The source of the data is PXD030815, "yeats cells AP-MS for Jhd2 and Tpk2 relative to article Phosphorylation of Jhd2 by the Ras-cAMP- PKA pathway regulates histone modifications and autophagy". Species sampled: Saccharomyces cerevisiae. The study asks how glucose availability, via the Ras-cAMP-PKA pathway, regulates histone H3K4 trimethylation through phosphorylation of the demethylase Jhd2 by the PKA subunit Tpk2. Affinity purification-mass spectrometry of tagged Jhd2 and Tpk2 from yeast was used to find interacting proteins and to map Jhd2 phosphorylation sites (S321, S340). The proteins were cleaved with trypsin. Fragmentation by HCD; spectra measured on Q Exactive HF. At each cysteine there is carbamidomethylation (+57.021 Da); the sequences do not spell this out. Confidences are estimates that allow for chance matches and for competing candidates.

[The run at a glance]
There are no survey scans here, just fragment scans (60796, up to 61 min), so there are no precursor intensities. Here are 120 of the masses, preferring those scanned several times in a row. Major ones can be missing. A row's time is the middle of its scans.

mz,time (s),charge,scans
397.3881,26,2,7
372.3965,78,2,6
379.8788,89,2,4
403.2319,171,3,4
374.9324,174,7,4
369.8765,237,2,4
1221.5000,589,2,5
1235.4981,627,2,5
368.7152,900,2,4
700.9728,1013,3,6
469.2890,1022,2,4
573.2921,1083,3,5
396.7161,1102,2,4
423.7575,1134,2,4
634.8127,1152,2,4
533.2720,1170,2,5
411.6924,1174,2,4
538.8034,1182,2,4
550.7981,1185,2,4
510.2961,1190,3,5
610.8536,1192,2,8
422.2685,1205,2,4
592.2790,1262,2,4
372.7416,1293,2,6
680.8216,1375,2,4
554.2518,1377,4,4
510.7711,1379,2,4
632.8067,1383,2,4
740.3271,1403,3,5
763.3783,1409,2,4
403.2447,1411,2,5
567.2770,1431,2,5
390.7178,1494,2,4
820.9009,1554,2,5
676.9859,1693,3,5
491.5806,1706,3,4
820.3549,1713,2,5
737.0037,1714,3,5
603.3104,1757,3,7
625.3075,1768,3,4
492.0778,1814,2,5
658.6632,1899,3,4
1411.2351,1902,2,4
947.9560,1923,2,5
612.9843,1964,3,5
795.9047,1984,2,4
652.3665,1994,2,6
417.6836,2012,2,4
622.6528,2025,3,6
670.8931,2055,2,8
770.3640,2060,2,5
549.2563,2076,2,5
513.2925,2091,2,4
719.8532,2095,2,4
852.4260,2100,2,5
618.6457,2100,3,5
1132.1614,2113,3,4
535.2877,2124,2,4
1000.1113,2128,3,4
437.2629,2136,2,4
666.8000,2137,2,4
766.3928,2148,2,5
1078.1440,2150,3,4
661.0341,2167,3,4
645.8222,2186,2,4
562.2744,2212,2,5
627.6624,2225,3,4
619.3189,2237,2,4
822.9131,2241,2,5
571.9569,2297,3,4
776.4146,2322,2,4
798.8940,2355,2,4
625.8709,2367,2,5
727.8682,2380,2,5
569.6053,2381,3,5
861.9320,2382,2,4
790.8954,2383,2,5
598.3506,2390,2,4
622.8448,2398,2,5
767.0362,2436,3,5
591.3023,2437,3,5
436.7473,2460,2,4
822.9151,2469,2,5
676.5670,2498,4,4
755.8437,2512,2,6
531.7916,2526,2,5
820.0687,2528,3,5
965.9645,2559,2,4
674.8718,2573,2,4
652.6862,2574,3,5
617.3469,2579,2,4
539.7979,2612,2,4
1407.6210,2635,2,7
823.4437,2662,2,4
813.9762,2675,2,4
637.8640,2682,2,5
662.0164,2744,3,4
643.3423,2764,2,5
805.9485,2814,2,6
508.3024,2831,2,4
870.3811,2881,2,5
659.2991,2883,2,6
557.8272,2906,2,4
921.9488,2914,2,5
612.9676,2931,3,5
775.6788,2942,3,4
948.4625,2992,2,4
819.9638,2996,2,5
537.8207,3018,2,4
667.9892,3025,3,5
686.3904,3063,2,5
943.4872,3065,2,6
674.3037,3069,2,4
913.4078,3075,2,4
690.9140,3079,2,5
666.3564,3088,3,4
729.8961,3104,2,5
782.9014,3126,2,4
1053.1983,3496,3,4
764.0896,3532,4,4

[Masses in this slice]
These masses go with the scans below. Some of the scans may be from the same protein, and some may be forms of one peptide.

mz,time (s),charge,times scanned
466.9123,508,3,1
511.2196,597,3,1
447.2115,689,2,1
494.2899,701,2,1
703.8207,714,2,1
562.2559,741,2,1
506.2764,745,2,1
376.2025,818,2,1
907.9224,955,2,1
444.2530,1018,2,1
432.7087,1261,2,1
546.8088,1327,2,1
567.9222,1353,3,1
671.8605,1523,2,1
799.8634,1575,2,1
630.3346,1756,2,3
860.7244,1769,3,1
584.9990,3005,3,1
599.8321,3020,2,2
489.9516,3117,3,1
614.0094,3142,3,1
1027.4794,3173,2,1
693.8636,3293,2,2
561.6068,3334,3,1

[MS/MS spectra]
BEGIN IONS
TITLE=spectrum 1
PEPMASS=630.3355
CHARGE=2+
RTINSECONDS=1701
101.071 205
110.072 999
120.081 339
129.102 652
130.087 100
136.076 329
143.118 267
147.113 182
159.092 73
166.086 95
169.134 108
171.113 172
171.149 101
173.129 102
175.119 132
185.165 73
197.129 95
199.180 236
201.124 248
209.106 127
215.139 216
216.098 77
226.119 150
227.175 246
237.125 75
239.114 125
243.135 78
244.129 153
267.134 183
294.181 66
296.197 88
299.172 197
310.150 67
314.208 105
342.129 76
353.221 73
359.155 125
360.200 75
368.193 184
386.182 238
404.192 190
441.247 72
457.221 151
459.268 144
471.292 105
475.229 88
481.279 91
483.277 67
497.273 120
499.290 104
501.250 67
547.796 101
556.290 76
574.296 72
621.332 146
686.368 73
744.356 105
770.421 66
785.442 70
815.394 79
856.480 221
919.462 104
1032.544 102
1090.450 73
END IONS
Peak annotations:
  166.086 y1
  267.134 y2
  404.192 y3
  475.229 y4
  574.296 y5
  244.129 b2
  359.155 b3
  686.368 b6
  785.442 b7
  856.480 b8
  497.273 b9^2
  547.796 b10^2
  386.182 y3-18
  457.221 y4-18
  556.290 y5-18
  770.421 y7-18
  226.119 b2-18
  342.129 b3-17
  621.332 prec-18^2
  296.197 internal TIV-18
  310.150 internal AHT
  314.208 internal TIV
  110.072 immonium H
  120.081 immonium F
ID: KDDLTIVAHTF [near certain]
From: Heat shock protein homolog SSE1 (SSE1, P32589)

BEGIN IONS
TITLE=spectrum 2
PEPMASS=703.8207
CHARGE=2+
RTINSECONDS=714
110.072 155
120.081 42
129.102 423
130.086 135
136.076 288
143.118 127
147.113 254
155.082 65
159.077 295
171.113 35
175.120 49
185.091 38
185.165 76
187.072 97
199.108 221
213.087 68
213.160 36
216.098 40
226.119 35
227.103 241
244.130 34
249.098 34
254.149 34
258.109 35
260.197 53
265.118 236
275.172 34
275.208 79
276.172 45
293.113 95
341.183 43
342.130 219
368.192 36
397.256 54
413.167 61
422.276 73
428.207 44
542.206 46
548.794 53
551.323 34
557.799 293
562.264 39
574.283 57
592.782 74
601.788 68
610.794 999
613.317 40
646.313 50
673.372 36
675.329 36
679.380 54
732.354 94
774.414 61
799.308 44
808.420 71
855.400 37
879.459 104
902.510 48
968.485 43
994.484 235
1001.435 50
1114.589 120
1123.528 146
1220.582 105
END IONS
Peak annotations:
  147.113 y1
  275.208 y2
  422.276 y3
  551.323 y4
  679.380 y5
  808.420 y6
  879.459 y7
  994.484 y8
  1123.528 y9
  562.264 y9^2
  1220.582 y10
  610.794 y10^2
  646.313 y11^2
  187.072 b2
  413.167 b4
  129.102 y1-18
  130.086 y1-17
  601.788 y10-18^2
  159.077 a2
  199.108 internal PE-28
  227.103 internal PE
  258.109 internal EQ
  276.172 internal FK
  342.130 internal PED
  542.206 internal PEDAE
  120.081 immonium F
ID: DAPEDAEQEFKK [very likely]
From: Heat shock protein homolog SSE1 (SSE1, P32589)

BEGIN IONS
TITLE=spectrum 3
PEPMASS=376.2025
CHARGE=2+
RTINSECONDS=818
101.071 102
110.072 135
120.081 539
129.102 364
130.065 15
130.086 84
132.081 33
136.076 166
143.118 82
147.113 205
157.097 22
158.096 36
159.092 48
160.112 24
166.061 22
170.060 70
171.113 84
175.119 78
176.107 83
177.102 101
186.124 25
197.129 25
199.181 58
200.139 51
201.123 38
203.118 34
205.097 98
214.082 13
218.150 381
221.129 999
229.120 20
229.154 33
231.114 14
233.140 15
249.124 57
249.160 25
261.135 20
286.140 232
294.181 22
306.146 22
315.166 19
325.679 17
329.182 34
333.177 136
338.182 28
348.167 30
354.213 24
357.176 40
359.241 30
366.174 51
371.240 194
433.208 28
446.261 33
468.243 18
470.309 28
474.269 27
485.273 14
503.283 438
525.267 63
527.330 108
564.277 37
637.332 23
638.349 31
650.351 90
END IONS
Peak annotations:
  147.113 y1
  218.150 y2
  333.177 y3
  446.261 y4
  503.283 y5
  650.351 y6
  325.679 y6^2
  249.124 b2
  306.146 b3
  129.102 y1-18
  130.086 y1-17
  200.139 y2-18
  201.123 y2-17
  315.166 y3-18
  485.273 y5-18
  231.114 b2-18
  221.129 a2
  143.118 internal GL-28
  171.113 internal GL
  177.102 internal FG-28
  205.097 internal FG
  229.120 internal LD
  286.140 internal GLD
  357.176 internal GLDA
  433.208 internal FGLD
  120.081 immonium F
ID: TFGLDAK [near certain]
From: Heat shock protein homolog SSE1 (SSE1, P32589)

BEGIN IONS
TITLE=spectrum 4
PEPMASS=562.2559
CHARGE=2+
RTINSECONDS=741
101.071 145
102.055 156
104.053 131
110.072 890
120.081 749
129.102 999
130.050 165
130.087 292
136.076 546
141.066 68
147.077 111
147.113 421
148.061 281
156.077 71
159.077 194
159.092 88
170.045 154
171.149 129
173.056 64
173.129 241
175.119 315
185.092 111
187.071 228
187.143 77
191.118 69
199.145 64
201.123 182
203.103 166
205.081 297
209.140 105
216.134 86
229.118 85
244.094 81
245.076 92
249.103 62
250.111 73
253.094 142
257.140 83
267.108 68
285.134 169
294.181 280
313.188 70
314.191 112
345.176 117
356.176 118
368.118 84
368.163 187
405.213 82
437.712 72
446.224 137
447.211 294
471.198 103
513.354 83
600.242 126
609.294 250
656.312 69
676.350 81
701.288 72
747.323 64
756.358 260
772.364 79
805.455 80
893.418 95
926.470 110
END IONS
Peak annotations:
  147.113 y1
  294.181 y2
  609.294 y5
  756.358 y6
  893.418 y7
  447.211 y7^2
  368.163 b3
  701.288 b6
  129.102 y1-18
  130.087 y1-17
  405.213 y3-18
  203.103 a2
  471.198 internal HFAD
  102.055 immonium E
  110.072 immonium H
  120.081 immonium F
ID: TEHFADEFK [near certain]
From: Heat shock protein homolog SSE1 (SSE1, P32589)

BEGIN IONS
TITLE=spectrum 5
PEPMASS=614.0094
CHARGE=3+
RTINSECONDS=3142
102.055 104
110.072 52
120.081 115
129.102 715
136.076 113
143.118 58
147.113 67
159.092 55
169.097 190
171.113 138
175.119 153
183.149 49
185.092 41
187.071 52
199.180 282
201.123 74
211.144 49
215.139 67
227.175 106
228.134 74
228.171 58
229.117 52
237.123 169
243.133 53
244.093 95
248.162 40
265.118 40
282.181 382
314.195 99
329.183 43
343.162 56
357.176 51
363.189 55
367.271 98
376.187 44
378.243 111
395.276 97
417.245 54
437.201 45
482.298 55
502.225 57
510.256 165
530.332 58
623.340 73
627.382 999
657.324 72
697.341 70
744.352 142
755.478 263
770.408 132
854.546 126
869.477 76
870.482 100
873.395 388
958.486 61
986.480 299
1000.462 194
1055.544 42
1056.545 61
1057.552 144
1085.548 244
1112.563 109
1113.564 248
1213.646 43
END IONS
Peak annotations:
  175.119 y1
  417.245 y3
  530.332 y4
  627.382 y5
  314.195 y5^2
  755.478 y6
  378.243 y6^2
  854.546 y7
  502.225 b4
  744.352 b6
  873.395 b7
  437.201 b7^2
  986.480 b8
  1085.548 b9
  1213.646 b10
  958.486 a8
  1057.552 a9
  102.055 immonium E
ID: SREELEELVKPLLER [near certain]
From: Heat shock protein homolog SSE1 (SSE1, P32589)

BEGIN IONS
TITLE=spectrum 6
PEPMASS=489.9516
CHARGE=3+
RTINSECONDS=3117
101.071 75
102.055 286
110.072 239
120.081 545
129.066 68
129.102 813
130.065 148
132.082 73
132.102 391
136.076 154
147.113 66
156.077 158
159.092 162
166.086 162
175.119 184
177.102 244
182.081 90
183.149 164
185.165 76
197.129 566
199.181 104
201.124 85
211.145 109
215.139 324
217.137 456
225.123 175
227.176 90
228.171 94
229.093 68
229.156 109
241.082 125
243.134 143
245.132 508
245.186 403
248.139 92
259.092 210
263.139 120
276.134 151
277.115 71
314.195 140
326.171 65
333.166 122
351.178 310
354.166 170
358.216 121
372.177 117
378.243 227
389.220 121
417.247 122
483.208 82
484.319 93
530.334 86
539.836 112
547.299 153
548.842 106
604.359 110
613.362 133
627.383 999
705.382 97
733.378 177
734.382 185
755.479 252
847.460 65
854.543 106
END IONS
Relative to scan 5, the neutral mass is about 372.17 Da lighter. The peaks in common include scan 5's y1, y3, y4, y5, y5^2, y6, y6^2 and y7. Shifted by that mass: that scan's b6 to 372.177 (b3 here).
Peak annotations:
  175.119 y1
  417.247 y3
  530.334 y4
  627.383 y5
  314.195 y5^2
  755.479 y6
  378.243 y6^2
  854.543 y7
  484.319 y8^2
  548.842 y9^2
  613.362 y10^2
  243.134 b2
  372.177 b3
  539.836 y9-18^2
  604.359 y10-18^2
  225.123 b2-18
  354.166 b3-18
  483.208 b4-18
  102.055 a1
  215.139 a2
ID: ELEELVKPLLER [near certain]
From: Heat shock protein homolog SSE1 (SSE1, P32589)

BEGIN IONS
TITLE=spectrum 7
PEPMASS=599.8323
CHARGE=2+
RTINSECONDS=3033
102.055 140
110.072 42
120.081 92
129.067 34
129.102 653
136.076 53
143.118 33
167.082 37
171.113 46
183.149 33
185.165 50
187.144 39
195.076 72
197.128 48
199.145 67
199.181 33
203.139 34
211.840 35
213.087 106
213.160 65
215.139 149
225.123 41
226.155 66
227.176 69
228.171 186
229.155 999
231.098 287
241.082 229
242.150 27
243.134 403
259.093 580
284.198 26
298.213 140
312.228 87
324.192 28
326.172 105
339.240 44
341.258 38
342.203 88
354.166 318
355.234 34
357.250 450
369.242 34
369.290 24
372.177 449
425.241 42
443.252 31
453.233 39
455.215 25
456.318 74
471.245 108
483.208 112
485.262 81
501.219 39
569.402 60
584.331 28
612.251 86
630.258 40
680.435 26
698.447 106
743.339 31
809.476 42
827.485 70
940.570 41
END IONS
Peak annotations:
  229.155 y2
  357.250 y3
  456.318 y4
  569.402 y5
  698.447 y6
  827.485 y7
  940.570 y8
  259.093 b2
  372.177 b3
  501.219 b4
  630.258 b5
  743.339 b6
  339.240 y3-18
  680.435 y6-18
  809.476 y7-18
  241.082 b2-18
  354.166 b3-18
  483.208 b4-18
  612.251 b5-18
  102.055 a1
  231.098 a2
  185.165 internal LV-28
  213.160 internal LV
  215.139 internal EL-28
  225.123 internal EL-18
  226.155 internal KP
  228.171 internal VK
  243.134 internal EL
  324.192 internal ELV-18
  342.203 internal ELV
  471.245 internal EELV
  485.262 internal LEEL
ID: EELEELVKPL [near certain]
From: Heat shock protein homolog SSE1 (SSE1, P32589)

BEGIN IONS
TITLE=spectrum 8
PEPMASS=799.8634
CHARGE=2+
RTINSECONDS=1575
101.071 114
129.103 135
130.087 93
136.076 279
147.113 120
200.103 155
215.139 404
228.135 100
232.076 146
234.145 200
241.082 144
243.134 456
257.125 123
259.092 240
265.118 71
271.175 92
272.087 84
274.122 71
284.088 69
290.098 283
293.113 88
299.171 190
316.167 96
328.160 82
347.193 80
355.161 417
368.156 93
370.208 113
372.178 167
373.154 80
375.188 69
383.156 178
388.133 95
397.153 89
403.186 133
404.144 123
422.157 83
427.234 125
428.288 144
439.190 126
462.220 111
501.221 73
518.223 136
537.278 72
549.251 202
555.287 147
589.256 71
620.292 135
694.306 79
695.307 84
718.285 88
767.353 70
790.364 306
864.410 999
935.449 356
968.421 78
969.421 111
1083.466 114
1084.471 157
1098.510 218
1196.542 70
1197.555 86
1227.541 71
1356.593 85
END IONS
Peak annotations:
  147.113 y1
  347.193 y3
  462.220 y4
  549.251 y5
  620.292 y6
  767.353 y7
  864.410 y8
  935.449 y9
  1098.510 y10
  1227.541 y11
  1356.593 y12
  243.134 b2
  372.178 b3
  501.221 b4
  129.103 y1-18
  130.087 y1-17
  215.139 a2
  316.167 internal APF
  388.133 internal EEE
  404.144 internal EEY-18
  422.157 internal EEY
  518.223 internal PFASD
  136.076 immonium Y
ID: LEEEYAPFASDAEK [near certain]
From: Heat shock protein homolog SSE1 (SSE1, P32589)

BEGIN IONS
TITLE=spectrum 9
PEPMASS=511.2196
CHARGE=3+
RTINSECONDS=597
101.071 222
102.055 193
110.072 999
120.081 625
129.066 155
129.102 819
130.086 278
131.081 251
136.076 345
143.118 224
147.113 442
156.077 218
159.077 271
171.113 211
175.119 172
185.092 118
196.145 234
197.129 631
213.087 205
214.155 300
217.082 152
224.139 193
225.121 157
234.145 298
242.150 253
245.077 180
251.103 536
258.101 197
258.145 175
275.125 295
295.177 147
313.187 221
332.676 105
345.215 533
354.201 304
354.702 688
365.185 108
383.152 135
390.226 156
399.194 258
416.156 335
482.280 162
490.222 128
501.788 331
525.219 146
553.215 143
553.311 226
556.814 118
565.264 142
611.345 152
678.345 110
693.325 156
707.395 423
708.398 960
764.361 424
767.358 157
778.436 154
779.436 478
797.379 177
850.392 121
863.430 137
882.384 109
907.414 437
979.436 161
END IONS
Peak annotations:
  147.113 y1
  234.145 y2
  767.358 y6
  882.384 y7
  979.436 y8
  490.222 y8^2
  416.156 b3
  553.215 b4
  383.152 b6^2
  129.102 y1-18
  130.086 y1-17
  251.103 a2
  525.219 a4
  101.071 immonium Q
  102.055 immonium E
  110.072 immonium H
  120.081 immonium F
  136.076 immonium Y
ID: DYHHPDFEQESK [near certain]
From: Heat shock protein homolog SSE1 (SSE1, P32589)

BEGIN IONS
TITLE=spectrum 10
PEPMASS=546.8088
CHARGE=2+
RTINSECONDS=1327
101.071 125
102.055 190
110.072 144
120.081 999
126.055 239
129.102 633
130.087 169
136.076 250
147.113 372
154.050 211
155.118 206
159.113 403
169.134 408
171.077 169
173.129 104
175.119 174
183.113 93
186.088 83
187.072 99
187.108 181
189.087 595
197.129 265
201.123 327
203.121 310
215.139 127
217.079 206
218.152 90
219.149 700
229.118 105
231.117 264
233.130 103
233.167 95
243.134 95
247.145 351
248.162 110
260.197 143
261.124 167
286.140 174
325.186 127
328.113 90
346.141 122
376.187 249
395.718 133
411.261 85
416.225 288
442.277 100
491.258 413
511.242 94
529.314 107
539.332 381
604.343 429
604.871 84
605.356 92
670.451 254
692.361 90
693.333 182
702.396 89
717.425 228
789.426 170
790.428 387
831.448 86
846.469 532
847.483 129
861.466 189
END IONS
Peak annotations:
  175.119 y1
  491.258 y5
  604.343 y6
  717.425 y7
  846.469 y8
  247.145 b2
  376.187 b3
  416.225 y4-18
  219.149 a2
  102.055 immonium E
  120.081 immonium F
ID: FVEIIGGTTR [very likely]
From: Heat shock protein homolog SSE1 (SSE1, P32589) (or a close relative)

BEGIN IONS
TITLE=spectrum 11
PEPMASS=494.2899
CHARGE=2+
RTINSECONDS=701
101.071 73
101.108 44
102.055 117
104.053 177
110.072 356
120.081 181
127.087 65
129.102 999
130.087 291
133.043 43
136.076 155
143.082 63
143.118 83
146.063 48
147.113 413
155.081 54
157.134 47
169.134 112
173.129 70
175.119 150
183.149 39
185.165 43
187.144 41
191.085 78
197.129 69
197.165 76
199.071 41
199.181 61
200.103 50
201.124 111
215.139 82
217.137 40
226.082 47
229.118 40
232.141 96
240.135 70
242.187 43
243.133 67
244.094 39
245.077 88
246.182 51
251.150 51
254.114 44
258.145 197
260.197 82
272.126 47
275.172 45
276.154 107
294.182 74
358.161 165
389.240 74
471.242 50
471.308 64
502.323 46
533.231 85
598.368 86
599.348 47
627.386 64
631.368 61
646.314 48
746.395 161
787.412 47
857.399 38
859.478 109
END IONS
Peak annotations:
  147.113 y1
  276.154 y2
  389.240 y3
  502.323 y4
  631.368 y5
  746.395 y6
  859.478 y7
  242.187 b2
  129.102 y1-18
  130.087 y1-17
  258.145 y2-18
  101.108 a1
  358.161 internal LN[+0.9840]E
  102.055 immonium E
ID: KLN[+0.9840]ELIEK [near certain]
From: Heat shock protein homolog SSE1 (SSE1, P32589)

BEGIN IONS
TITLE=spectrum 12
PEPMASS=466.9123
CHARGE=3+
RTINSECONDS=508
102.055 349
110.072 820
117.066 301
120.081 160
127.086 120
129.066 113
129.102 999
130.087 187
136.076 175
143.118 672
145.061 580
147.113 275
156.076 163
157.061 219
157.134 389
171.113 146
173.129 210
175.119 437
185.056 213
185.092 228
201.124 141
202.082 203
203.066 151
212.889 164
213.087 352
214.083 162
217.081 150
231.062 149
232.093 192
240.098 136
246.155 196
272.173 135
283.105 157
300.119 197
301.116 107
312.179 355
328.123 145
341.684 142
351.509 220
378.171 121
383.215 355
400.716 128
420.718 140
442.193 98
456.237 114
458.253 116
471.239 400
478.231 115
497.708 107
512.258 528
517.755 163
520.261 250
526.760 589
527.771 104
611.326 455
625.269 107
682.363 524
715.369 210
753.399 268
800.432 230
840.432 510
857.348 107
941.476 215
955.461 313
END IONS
Peak annotations:
  175.119 y1
  272.173 y2
  715.369 y6
  941.476 y8
  471.239 y8^2
  527.771 y9^2
  458.253 b4
  102.055 immonium E
ID: KTDLPEGEEKPR [likely]
From: Heat shock protein homolog SSE1 (SSE1, P32589), if the peptide is right

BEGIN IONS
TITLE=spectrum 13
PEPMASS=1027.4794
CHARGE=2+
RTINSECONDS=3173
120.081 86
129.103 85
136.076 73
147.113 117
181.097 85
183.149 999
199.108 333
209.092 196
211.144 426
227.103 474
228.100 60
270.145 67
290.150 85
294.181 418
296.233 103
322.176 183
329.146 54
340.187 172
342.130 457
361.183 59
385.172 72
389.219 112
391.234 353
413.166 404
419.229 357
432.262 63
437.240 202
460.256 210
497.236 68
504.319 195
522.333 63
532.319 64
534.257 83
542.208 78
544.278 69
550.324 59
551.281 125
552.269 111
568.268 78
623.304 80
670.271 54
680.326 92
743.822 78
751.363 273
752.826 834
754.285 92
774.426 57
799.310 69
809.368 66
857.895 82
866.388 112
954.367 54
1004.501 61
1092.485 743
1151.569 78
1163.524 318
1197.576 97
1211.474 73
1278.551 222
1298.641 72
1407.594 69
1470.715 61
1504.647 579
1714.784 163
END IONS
Peak annotations:
  147.113 y1
  294.181 y2
  551.281 y4
  680.326 y5
  751.363 y6
  866.388 y7
  1092.485 y9
  1163.524 y10
  1278.551 y11
  1407.594 y12
  1504.647 y13
  752.826 y13^2
  809.368 y14^2
  1714.784 y15
  857.895 y15^2
  227.103 b2
  340.187 b3
  437.240 b4
  550.324 b5
  129.103 y1-18
  534.257 y4-17
  743.822 y13-18^2
  209.092 b2-18
  322.176 b3-18
  419.229 b4-18
  532.319 b5-18
  199.108 a2
  522.333 a5
  183.149 internal PI-28
  211.144 internal PI
  329.146 internal AEQ
  342.130 internal PED
  413.166 internal PEDA
  542.208 internal PEDAE
  552.269 internal PLPED
  623.304 internal PLPEDA
  670.271 internal PEDAEQ
  120.081 immonium F
ID: EPIPLPEDAPEDAEQEFK [near certain]
From: Heat shock protein homolog SSE1 (SSE1, P32589)

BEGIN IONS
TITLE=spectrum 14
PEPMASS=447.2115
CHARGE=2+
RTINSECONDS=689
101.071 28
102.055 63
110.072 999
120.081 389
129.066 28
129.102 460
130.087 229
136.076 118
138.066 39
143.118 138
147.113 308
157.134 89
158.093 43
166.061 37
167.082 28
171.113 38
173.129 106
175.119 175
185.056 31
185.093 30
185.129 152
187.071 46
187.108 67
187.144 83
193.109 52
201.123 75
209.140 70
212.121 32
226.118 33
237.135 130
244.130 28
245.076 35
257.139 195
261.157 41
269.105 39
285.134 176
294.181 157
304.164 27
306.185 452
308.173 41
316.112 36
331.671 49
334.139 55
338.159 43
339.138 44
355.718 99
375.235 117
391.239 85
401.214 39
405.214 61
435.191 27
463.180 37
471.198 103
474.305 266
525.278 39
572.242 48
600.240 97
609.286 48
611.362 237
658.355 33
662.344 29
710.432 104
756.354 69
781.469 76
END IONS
Compared with scan 4, this peptide measures about 230.09 Da lighter. Shared peaks include that scan's y1, y2, y5 and y6. Moved by the same mass: that scan's b6 to 471.198 (b4 here).
Peak annotations:
  147.113 y1
  294.181 y2
  609.286 y5
  756.354 y6
  285.134 b2
  471.198 b4
  600.240 b5
  129.102 y1-18
  130.087 y1-17
  405.214 y3-18
  338.159 b3-18
  257.139 a2
  572.242 a5
  187.071 internal AD
  245.076 internal DE
  316.112 internal ADE
  334.139 internal FAD
  463.180 internal FADE
  102.055 immonium E
  110.072 immonium H
  120.081 immonium F
ID: HFADEFK [very likely]
From: Heat shock protein homolog SSE1 (SSE1, P32589)

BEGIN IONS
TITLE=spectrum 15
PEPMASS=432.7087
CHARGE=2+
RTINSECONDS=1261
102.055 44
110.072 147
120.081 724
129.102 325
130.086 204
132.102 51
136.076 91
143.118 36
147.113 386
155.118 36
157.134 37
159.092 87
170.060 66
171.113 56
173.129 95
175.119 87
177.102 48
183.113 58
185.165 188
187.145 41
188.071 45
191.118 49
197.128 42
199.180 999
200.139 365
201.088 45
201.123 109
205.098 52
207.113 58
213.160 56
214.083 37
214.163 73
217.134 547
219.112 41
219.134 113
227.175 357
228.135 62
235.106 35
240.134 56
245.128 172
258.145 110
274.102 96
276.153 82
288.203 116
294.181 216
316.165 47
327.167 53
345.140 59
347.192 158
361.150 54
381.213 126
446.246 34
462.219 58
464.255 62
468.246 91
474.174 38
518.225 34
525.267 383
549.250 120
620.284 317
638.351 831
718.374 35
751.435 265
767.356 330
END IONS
Against scan 8, the neutral mass is about 734.31 Da lighter. Recurring here: scan 8's y1, y3, y4, y5, y6 and y7.
Peak annotations:
  147.113 y1
  276.153 y2
  347.192 y3
  462.219 y4
  549.250 y5
  620.284 y6
  767.356 y7
  245.128 b2
  316.165 b3
  518.225 b5
  129.102 y1-18
  130.086 y1-17
  258.145 y2-18
  217.134 a2
  274.102 internal ASD
  345.140 internal ASDA
  102.055 immonium E
  120.081 immonium F
ID: PFASDAEK [near certain]
From: Heat shock protein homolog SSE1 (SSE1, P32589)

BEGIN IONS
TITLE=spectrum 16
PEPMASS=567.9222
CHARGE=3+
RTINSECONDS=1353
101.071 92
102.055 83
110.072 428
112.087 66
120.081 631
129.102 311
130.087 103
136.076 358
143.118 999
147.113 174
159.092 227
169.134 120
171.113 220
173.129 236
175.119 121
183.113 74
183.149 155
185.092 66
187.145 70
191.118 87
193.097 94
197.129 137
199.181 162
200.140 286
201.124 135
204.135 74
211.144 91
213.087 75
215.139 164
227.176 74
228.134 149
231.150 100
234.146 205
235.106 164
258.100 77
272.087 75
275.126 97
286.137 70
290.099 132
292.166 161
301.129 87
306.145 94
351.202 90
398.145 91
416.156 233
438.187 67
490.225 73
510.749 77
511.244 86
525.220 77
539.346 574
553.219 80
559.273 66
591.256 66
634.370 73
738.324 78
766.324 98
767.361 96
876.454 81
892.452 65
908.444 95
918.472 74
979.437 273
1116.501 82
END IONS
Against scan 9, this peptide measures about 170.11 Da heavier. The peaks in common include scan 9's y1, y2, y6, y8 and y8^2.
Peak annotations:
  147.113 y1
  234.146 y2
  767.361 y6
  979.437 y8
  490.225 y8^2
  1116.501 y9
  766.324 y12^2
  171.113 b2
  286.137 b3
  129.102 y1-18
  130.087 y1-17
  143.118 a2
  416.156 internal DYH
  438.187 internal YHH
  553.219 internal DYHH
  101.071 immonium Q
  102.055 immonium E
  110.072 immonium H
  120.081 immonium F
  136.076 immonium Y
ID: GLDYHHPDFEQESK [near certain]
From: Heat shock protein homolog SSE1 (SSE1, P32589)

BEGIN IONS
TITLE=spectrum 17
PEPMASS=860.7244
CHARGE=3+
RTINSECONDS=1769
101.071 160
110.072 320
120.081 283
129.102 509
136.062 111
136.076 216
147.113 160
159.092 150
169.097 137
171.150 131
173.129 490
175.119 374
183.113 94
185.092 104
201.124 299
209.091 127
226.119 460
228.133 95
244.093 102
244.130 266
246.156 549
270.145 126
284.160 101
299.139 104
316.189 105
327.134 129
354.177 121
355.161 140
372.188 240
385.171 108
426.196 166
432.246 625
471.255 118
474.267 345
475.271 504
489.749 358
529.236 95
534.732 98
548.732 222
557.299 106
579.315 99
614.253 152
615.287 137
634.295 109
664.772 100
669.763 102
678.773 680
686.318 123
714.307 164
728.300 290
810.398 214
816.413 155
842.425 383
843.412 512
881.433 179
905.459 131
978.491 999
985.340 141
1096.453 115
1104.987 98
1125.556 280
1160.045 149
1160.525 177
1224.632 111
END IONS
Peak annotations:
  147.113 y1
  432.246 y4
  579.315 y5
  810.398 y8
  881.433 y9
  978.491 y10
  489.749 y10^2
  1125.556 y11
  1224.632 y12
  1104.987 y20^2
  244.130 b2
  372.188 b3
  471.255 b4
  1096.453 b9
  548.732 b9^2
  614.253 b10^2
  678.773 b11^2
  728.300 b12^2
  129.102 y1-18
  159.092 y3-18^2
  226.119 b2-18
  354.177 b3-18
  355.161 b3-17
  669.763 b11-18^2
  169.097 internal PA
  185.092 internal PS
  228.133 internal QV
  101.071 immonium Q
  110.072 immonium H
  120.081 immonium F
ID: DKQVEDEDHMEVFPAGSSFPSTK [near certain]
From: Heat shock protein homolog SSE1 (SSE1, P32589)

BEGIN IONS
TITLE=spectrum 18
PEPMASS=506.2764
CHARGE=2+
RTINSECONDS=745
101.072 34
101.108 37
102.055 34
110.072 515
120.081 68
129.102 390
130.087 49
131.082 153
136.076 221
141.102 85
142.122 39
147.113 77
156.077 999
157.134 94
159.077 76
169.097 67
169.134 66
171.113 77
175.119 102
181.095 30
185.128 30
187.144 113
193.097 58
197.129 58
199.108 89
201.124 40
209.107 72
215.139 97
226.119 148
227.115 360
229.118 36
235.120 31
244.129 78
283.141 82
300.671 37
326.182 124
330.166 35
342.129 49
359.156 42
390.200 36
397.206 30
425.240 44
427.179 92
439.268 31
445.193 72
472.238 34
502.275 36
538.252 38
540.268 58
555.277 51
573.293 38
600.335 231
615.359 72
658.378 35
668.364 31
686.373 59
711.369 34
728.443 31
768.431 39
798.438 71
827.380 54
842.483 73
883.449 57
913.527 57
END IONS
Compared with scan 1, this peptide measures about 248.12 Da lighter. Recurring here: that scan's b2, b3 and b6. Moved by the same mass: that scan's y3 to 156.077 (y1 here), y4 to 227.115 (y2 here), y5 to 326.182 (y3 here).
Peak annotations:
  156.077 y1
  227.115 y2
  326.182 y3
  439.268 y4
  768.431 y7
  883.449 y8
  244.129 b2
  359.156 b3
  472.238 b4
  573.293 b5
  686.373 b6
  226.119 b2-18
  342.129 b3-17
  555.277 b5-18
  668.364 b6-18
  101.108 a1
  658.378 a6
  171.113 internal VA
  187.144 internal LT-28
  197.129 internal LT-18
  201.124 internal DL-28
  215.139 internal LT
  229.118 internal DL
  330.166 internal DLT
  445.193 internal DDLT
  110.072 immonium H
ID: KDDLTIVAH [near certain]
From: Heat shock protein homolog SSE1 (SSE1, P32589)

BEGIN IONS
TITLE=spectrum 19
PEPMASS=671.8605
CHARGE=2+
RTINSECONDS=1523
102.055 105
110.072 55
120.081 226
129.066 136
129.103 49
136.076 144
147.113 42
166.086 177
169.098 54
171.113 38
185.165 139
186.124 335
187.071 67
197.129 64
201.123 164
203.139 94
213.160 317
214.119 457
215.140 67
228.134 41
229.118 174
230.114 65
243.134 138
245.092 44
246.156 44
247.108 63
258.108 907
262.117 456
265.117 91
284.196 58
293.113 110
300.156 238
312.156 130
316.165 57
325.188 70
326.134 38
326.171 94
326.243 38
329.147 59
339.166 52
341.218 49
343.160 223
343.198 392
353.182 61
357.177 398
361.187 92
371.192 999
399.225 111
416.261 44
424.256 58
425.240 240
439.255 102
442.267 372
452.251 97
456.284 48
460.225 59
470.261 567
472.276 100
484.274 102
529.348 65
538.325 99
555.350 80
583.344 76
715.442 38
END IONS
Peak annotations:
  246.156 y2
  416.261 y4
  529.348 y5
  715.442 y7
  472.276 y9^2
  229.118 b2
  201.123 a2
ID: DLGNNNSVLAVAR [toss-up]
From: Heat shock protein homolog SSE1 (SSE1, P32589) (or a close relative), if the peptide is right

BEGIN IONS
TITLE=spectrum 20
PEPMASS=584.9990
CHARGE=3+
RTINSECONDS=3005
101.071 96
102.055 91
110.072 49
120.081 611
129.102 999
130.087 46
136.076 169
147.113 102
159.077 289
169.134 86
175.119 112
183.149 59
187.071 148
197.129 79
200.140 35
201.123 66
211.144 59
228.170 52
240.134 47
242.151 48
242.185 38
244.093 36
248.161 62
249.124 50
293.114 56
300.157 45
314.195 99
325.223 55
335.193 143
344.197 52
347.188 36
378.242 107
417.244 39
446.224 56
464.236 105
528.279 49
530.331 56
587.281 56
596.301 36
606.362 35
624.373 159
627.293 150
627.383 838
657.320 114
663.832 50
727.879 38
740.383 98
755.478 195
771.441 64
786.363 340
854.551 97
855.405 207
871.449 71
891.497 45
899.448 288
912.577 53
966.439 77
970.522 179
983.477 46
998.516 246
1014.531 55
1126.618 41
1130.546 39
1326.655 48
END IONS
Against scan 5, the neutral mass is about 87.03 Da lighter. Shared peaks include scan 5's y1, y3, y4, y5, y5^2, y6, y6^2 and y7. Shifted by that mass: scan 5's b6 to 657.320 (b5 here), b7 to 786.363 (b6 here), b8 to 899.448 (b7 here), b9 to 998.516 (b8 here), b10 to 1126.618 (b9 here).
Peak annotations:
  175.119 y1
  417.244 y3
  530.331 y4
  627.383 y5
  314.195 y5^2
  755.478 y6
  378.242 y6^2
  854.551 y7
  528.279 b4
  657.320 b5
  786.363 b6
  899.448 b7
  998.516 b8
  1126.618 b9
  871.449 a7
  970.522 a8
  325.223 internal VKP
  102.055 immonium E
ID: REELEELVKPLLER [near certain]
From: Heat shock protein homolog SSE1 (SSE1, P32589)

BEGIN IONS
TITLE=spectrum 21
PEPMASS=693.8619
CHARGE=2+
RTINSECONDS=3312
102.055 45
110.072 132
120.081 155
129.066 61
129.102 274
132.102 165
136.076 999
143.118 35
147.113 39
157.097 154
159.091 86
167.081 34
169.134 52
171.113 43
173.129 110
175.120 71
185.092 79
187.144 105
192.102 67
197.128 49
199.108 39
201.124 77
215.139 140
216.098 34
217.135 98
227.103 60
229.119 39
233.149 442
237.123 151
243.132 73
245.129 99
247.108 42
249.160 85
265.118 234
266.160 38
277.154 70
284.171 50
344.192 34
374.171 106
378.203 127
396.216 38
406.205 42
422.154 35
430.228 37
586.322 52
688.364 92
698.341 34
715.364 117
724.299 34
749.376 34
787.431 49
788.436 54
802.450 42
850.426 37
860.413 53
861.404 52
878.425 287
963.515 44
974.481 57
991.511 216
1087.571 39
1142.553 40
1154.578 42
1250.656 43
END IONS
Peak annotations:
  132.102 y1
  233.149 y2
  396.216 y3
  344.192 b3
  586.322 b5
  715.364 b6
  878.425 b7
  991.511 b8
  1154.578 b9
  215.139 y2-18
  378.203 y3-18
  698.341 b6-17
  860.413 b7-18
  861.404 b7-17
  974.481 b8-17
  850.426 a7
  963.515 a8
  216.098 internal NT
  237.123 internal YT-28
  243.132 internal LE
  247.108 internal YT-18
  249.160 internal YI-28
  265.118 internal YT
  277.154 internal YI
  422.154 internal EEY
  102.055 immonium E
  136.076 immonium Y
ID: KNTLEEYIYTL [near certain]
From: Heat shock protein homolog SSE1 (SSE1, P32589)

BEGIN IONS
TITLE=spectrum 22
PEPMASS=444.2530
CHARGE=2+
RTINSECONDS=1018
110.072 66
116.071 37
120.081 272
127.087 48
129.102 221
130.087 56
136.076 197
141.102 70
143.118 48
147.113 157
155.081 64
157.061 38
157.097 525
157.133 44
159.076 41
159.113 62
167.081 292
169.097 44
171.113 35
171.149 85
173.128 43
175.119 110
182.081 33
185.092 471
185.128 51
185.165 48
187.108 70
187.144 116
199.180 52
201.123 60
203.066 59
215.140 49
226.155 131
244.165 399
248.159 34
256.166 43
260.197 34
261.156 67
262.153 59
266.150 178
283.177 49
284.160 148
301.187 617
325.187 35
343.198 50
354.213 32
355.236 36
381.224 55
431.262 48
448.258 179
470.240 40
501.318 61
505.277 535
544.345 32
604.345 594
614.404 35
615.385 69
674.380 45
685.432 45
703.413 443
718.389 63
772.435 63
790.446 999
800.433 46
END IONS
Peak annotations:
  147.113 y1
  244.165 y2
  301.187 y3
  448.258 y4
  505.277 y5
  604.345 y6
  703.413 y7
  790.446 y8
  185.092 b2
  284.160 b3
  129.102 y1-18
  130.087 y1-17
  226.155 y2-18
  283.177 y3-18
  772.435 y8-18
  167.081 b2-18
  266.150 b3-18
  157.097 a2
  256.166 a3
  127.087 internal GP-28
  155.081 internal GP
  159.113 internal SV-28
  169.097 internal SV-18
  187.108 internal SV
  343.198 internal SVVG
  120.081 immonium F
ID: PSVVGFGPK [near certain]
From: Heat shock protein homolog SSE1 (SSE1, P32589)

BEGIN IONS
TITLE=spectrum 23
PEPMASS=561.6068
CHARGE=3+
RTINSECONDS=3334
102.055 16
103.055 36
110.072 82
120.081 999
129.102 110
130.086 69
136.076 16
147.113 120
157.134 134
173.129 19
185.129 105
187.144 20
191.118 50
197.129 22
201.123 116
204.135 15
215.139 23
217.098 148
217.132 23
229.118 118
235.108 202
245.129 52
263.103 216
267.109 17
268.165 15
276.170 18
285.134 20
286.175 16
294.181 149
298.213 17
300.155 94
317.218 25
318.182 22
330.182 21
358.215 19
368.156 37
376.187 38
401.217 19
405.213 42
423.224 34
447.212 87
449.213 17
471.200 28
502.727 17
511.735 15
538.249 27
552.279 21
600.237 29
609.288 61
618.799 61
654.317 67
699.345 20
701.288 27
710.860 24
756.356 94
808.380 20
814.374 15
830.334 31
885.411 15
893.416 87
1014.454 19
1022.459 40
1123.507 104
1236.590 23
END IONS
Against scan 4, this peptide measures about 559.30 Da heavier. Recurring here: scan 4's y1, y2, y5, y6, y7 and y7^2.
Peak annotations:
  147.113 y1
  294.181 y2
  423.224 y3
  538.249 y4
  609.288 y5
  756.356 y6
  893.416 y7
  447.212 y7^2
  1022.459 y8
  511.735 y8^2
  1123.507 y9
  1236.590 y10
  618.799 y10^2
  654.317 y11^2
  710.860 y12^2
  263.103 b2
  376.187 b3
  129.102 y1-18
  130.086 y1-17
  276.170 y2-18
  405.213 y3-18
  502.727 y8-18^2
  235.108 a2
  157.134 internal LA-28
  185.129 internal LA
  187.144 internal IT-28
  197.129 internal IT-18
  201.123 internal DL-28
  215.139 internal IT
  229.118 internal DL
  267.109 internal EH
  268.165 internal AIT-18
  285.134 internal HF
  286.175 internal AIT
  298.213 internal LAI
  300.155 internal DLA
  368.156 internal TEH
  471.200 internal HFAD
  102.055 immonium E
  110.072 immonium H
  120.081 immonium F
ID: FDLAITEHFADEFK [near certain]
From: Heat shock protein homolog SSE1 (SSE1, P32589)

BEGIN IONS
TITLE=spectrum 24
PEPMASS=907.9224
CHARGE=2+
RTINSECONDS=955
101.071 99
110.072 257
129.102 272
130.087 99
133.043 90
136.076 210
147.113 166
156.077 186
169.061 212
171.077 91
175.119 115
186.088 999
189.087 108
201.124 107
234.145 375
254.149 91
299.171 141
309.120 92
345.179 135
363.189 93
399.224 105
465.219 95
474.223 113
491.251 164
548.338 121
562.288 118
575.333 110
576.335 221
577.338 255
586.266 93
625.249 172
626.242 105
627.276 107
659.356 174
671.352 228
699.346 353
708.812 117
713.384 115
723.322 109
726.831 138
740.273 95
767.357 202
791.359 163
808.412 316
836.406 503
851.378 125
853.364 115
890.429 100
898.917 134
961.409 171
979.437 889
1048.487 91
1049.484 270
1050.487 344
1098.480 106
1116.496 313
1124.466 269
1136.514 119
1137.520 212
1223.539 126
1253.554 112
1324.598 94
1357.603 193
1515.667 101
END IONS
Compared with scan 16, this peptide measures about 113.09 Da heavier. Shared peaks include that scan's y1, y2, y6, y8 and y9. Moved by the same mass: that scan's b3 to 399.224 (b4 here).
Peak annotations:
  147.113 y1
  234.145 y2
  363.189 y3
  491.251 y4
  767.357 y6
  979.437 y8
  1116.496 y9
  1253.554 y10
  627.276 y10^2
  708.812 y11^2
  851.378 y14^2
  399.224 b4
  562.288 b5
  699.346 b6
  836.406 b7
  1048.487 b9
  1324.598 b11
  726.831 b12^2
  791.359 b13^2
  129.102 y1-18
  130.087 y1-17
  345.179 y3-18
  474.223 y4-17
  1098.480 y9-18
  671.352 a6
  808.412 a7
  898.917 prec-18^2
  101.071 immonium Q
  110.072 immonium H
  136.076 immonium Y
ID: IGLDYHHPDFEQESK [near certain]
From: Heat shock protein homolog SSE1 (SSE1, P32589)

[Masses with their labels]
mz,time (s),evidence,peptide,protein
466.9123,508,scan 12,KTDLPEGEEKPR (uncertain),"SSE1, if the peptide is right"
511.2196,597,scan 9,DYHHPDFEQESK,SSE1
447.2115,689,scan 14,HFADEFK,SSE1
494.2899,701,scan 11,KLN[+0.9840]ELIEK,SSE1
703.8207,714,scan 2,DAPEDAEQEFKK,SSE1
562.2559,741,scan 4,TEHFADEFK,SSE1
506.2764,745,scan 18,KDDLTIVAH,SSE1
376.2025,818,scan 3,TFGLDAK,SSE1
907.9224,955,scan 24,IGLDYHHPDFEQESK,SSE1
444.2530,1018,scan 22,PSVVGFGPK,SSE1
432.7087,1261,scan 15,PFASDAEK,SSE1
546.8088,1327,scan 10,FVEIIGGTTR,SSE1 (or a close relative)
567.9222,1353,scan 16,GLDYHHPDFEQESK,SSE1
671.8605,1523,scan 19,DLGNNNSVLAVAR (uncertain),"SSE1 (or a close relative), if the peptide is right"
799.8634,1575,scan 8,LEEEYAPFASDAEK,SSE1
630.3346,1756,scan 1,KDDLTIVAHTF,SSE1
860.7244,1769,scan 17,DKQVEDEDHMEVFPAGSSFPSTK,SSE1
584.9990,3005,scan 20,REELEELVKPLLER,SSE1
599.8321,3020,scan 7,EELEELVKPL,SSE1
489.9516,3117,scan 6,ELEELVKPLLER,SSE1
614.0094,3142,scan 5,SREELEELVKPLLER,SSE1
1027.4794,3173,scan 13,EPIPLPEDAPEDAEQEFK,SSE1
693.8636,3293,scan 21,KNTLEEYIYTL,SSE1
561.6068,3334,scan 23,FDLAITEHFADEFK,SSE1

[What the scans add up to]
- Scans 1, 2, 3, 4, 5, 6, 7, 8, 9, 10, 11, 13, 14, 15, 16, 17, 18, 20, 21, 22, 23 and 24: 22 peptides of Heat shock protein homolog SSE1 (SSE1, P32589). These scans cover residues 37-45, 72-86, 237-250, 302-316, 337-346, 407-429, 505-523, 530-553, 571-581 and 585-598 of its 693 residues. 1 of the peptides could also come from a close relative. Scans 12 and 19 may belong here too.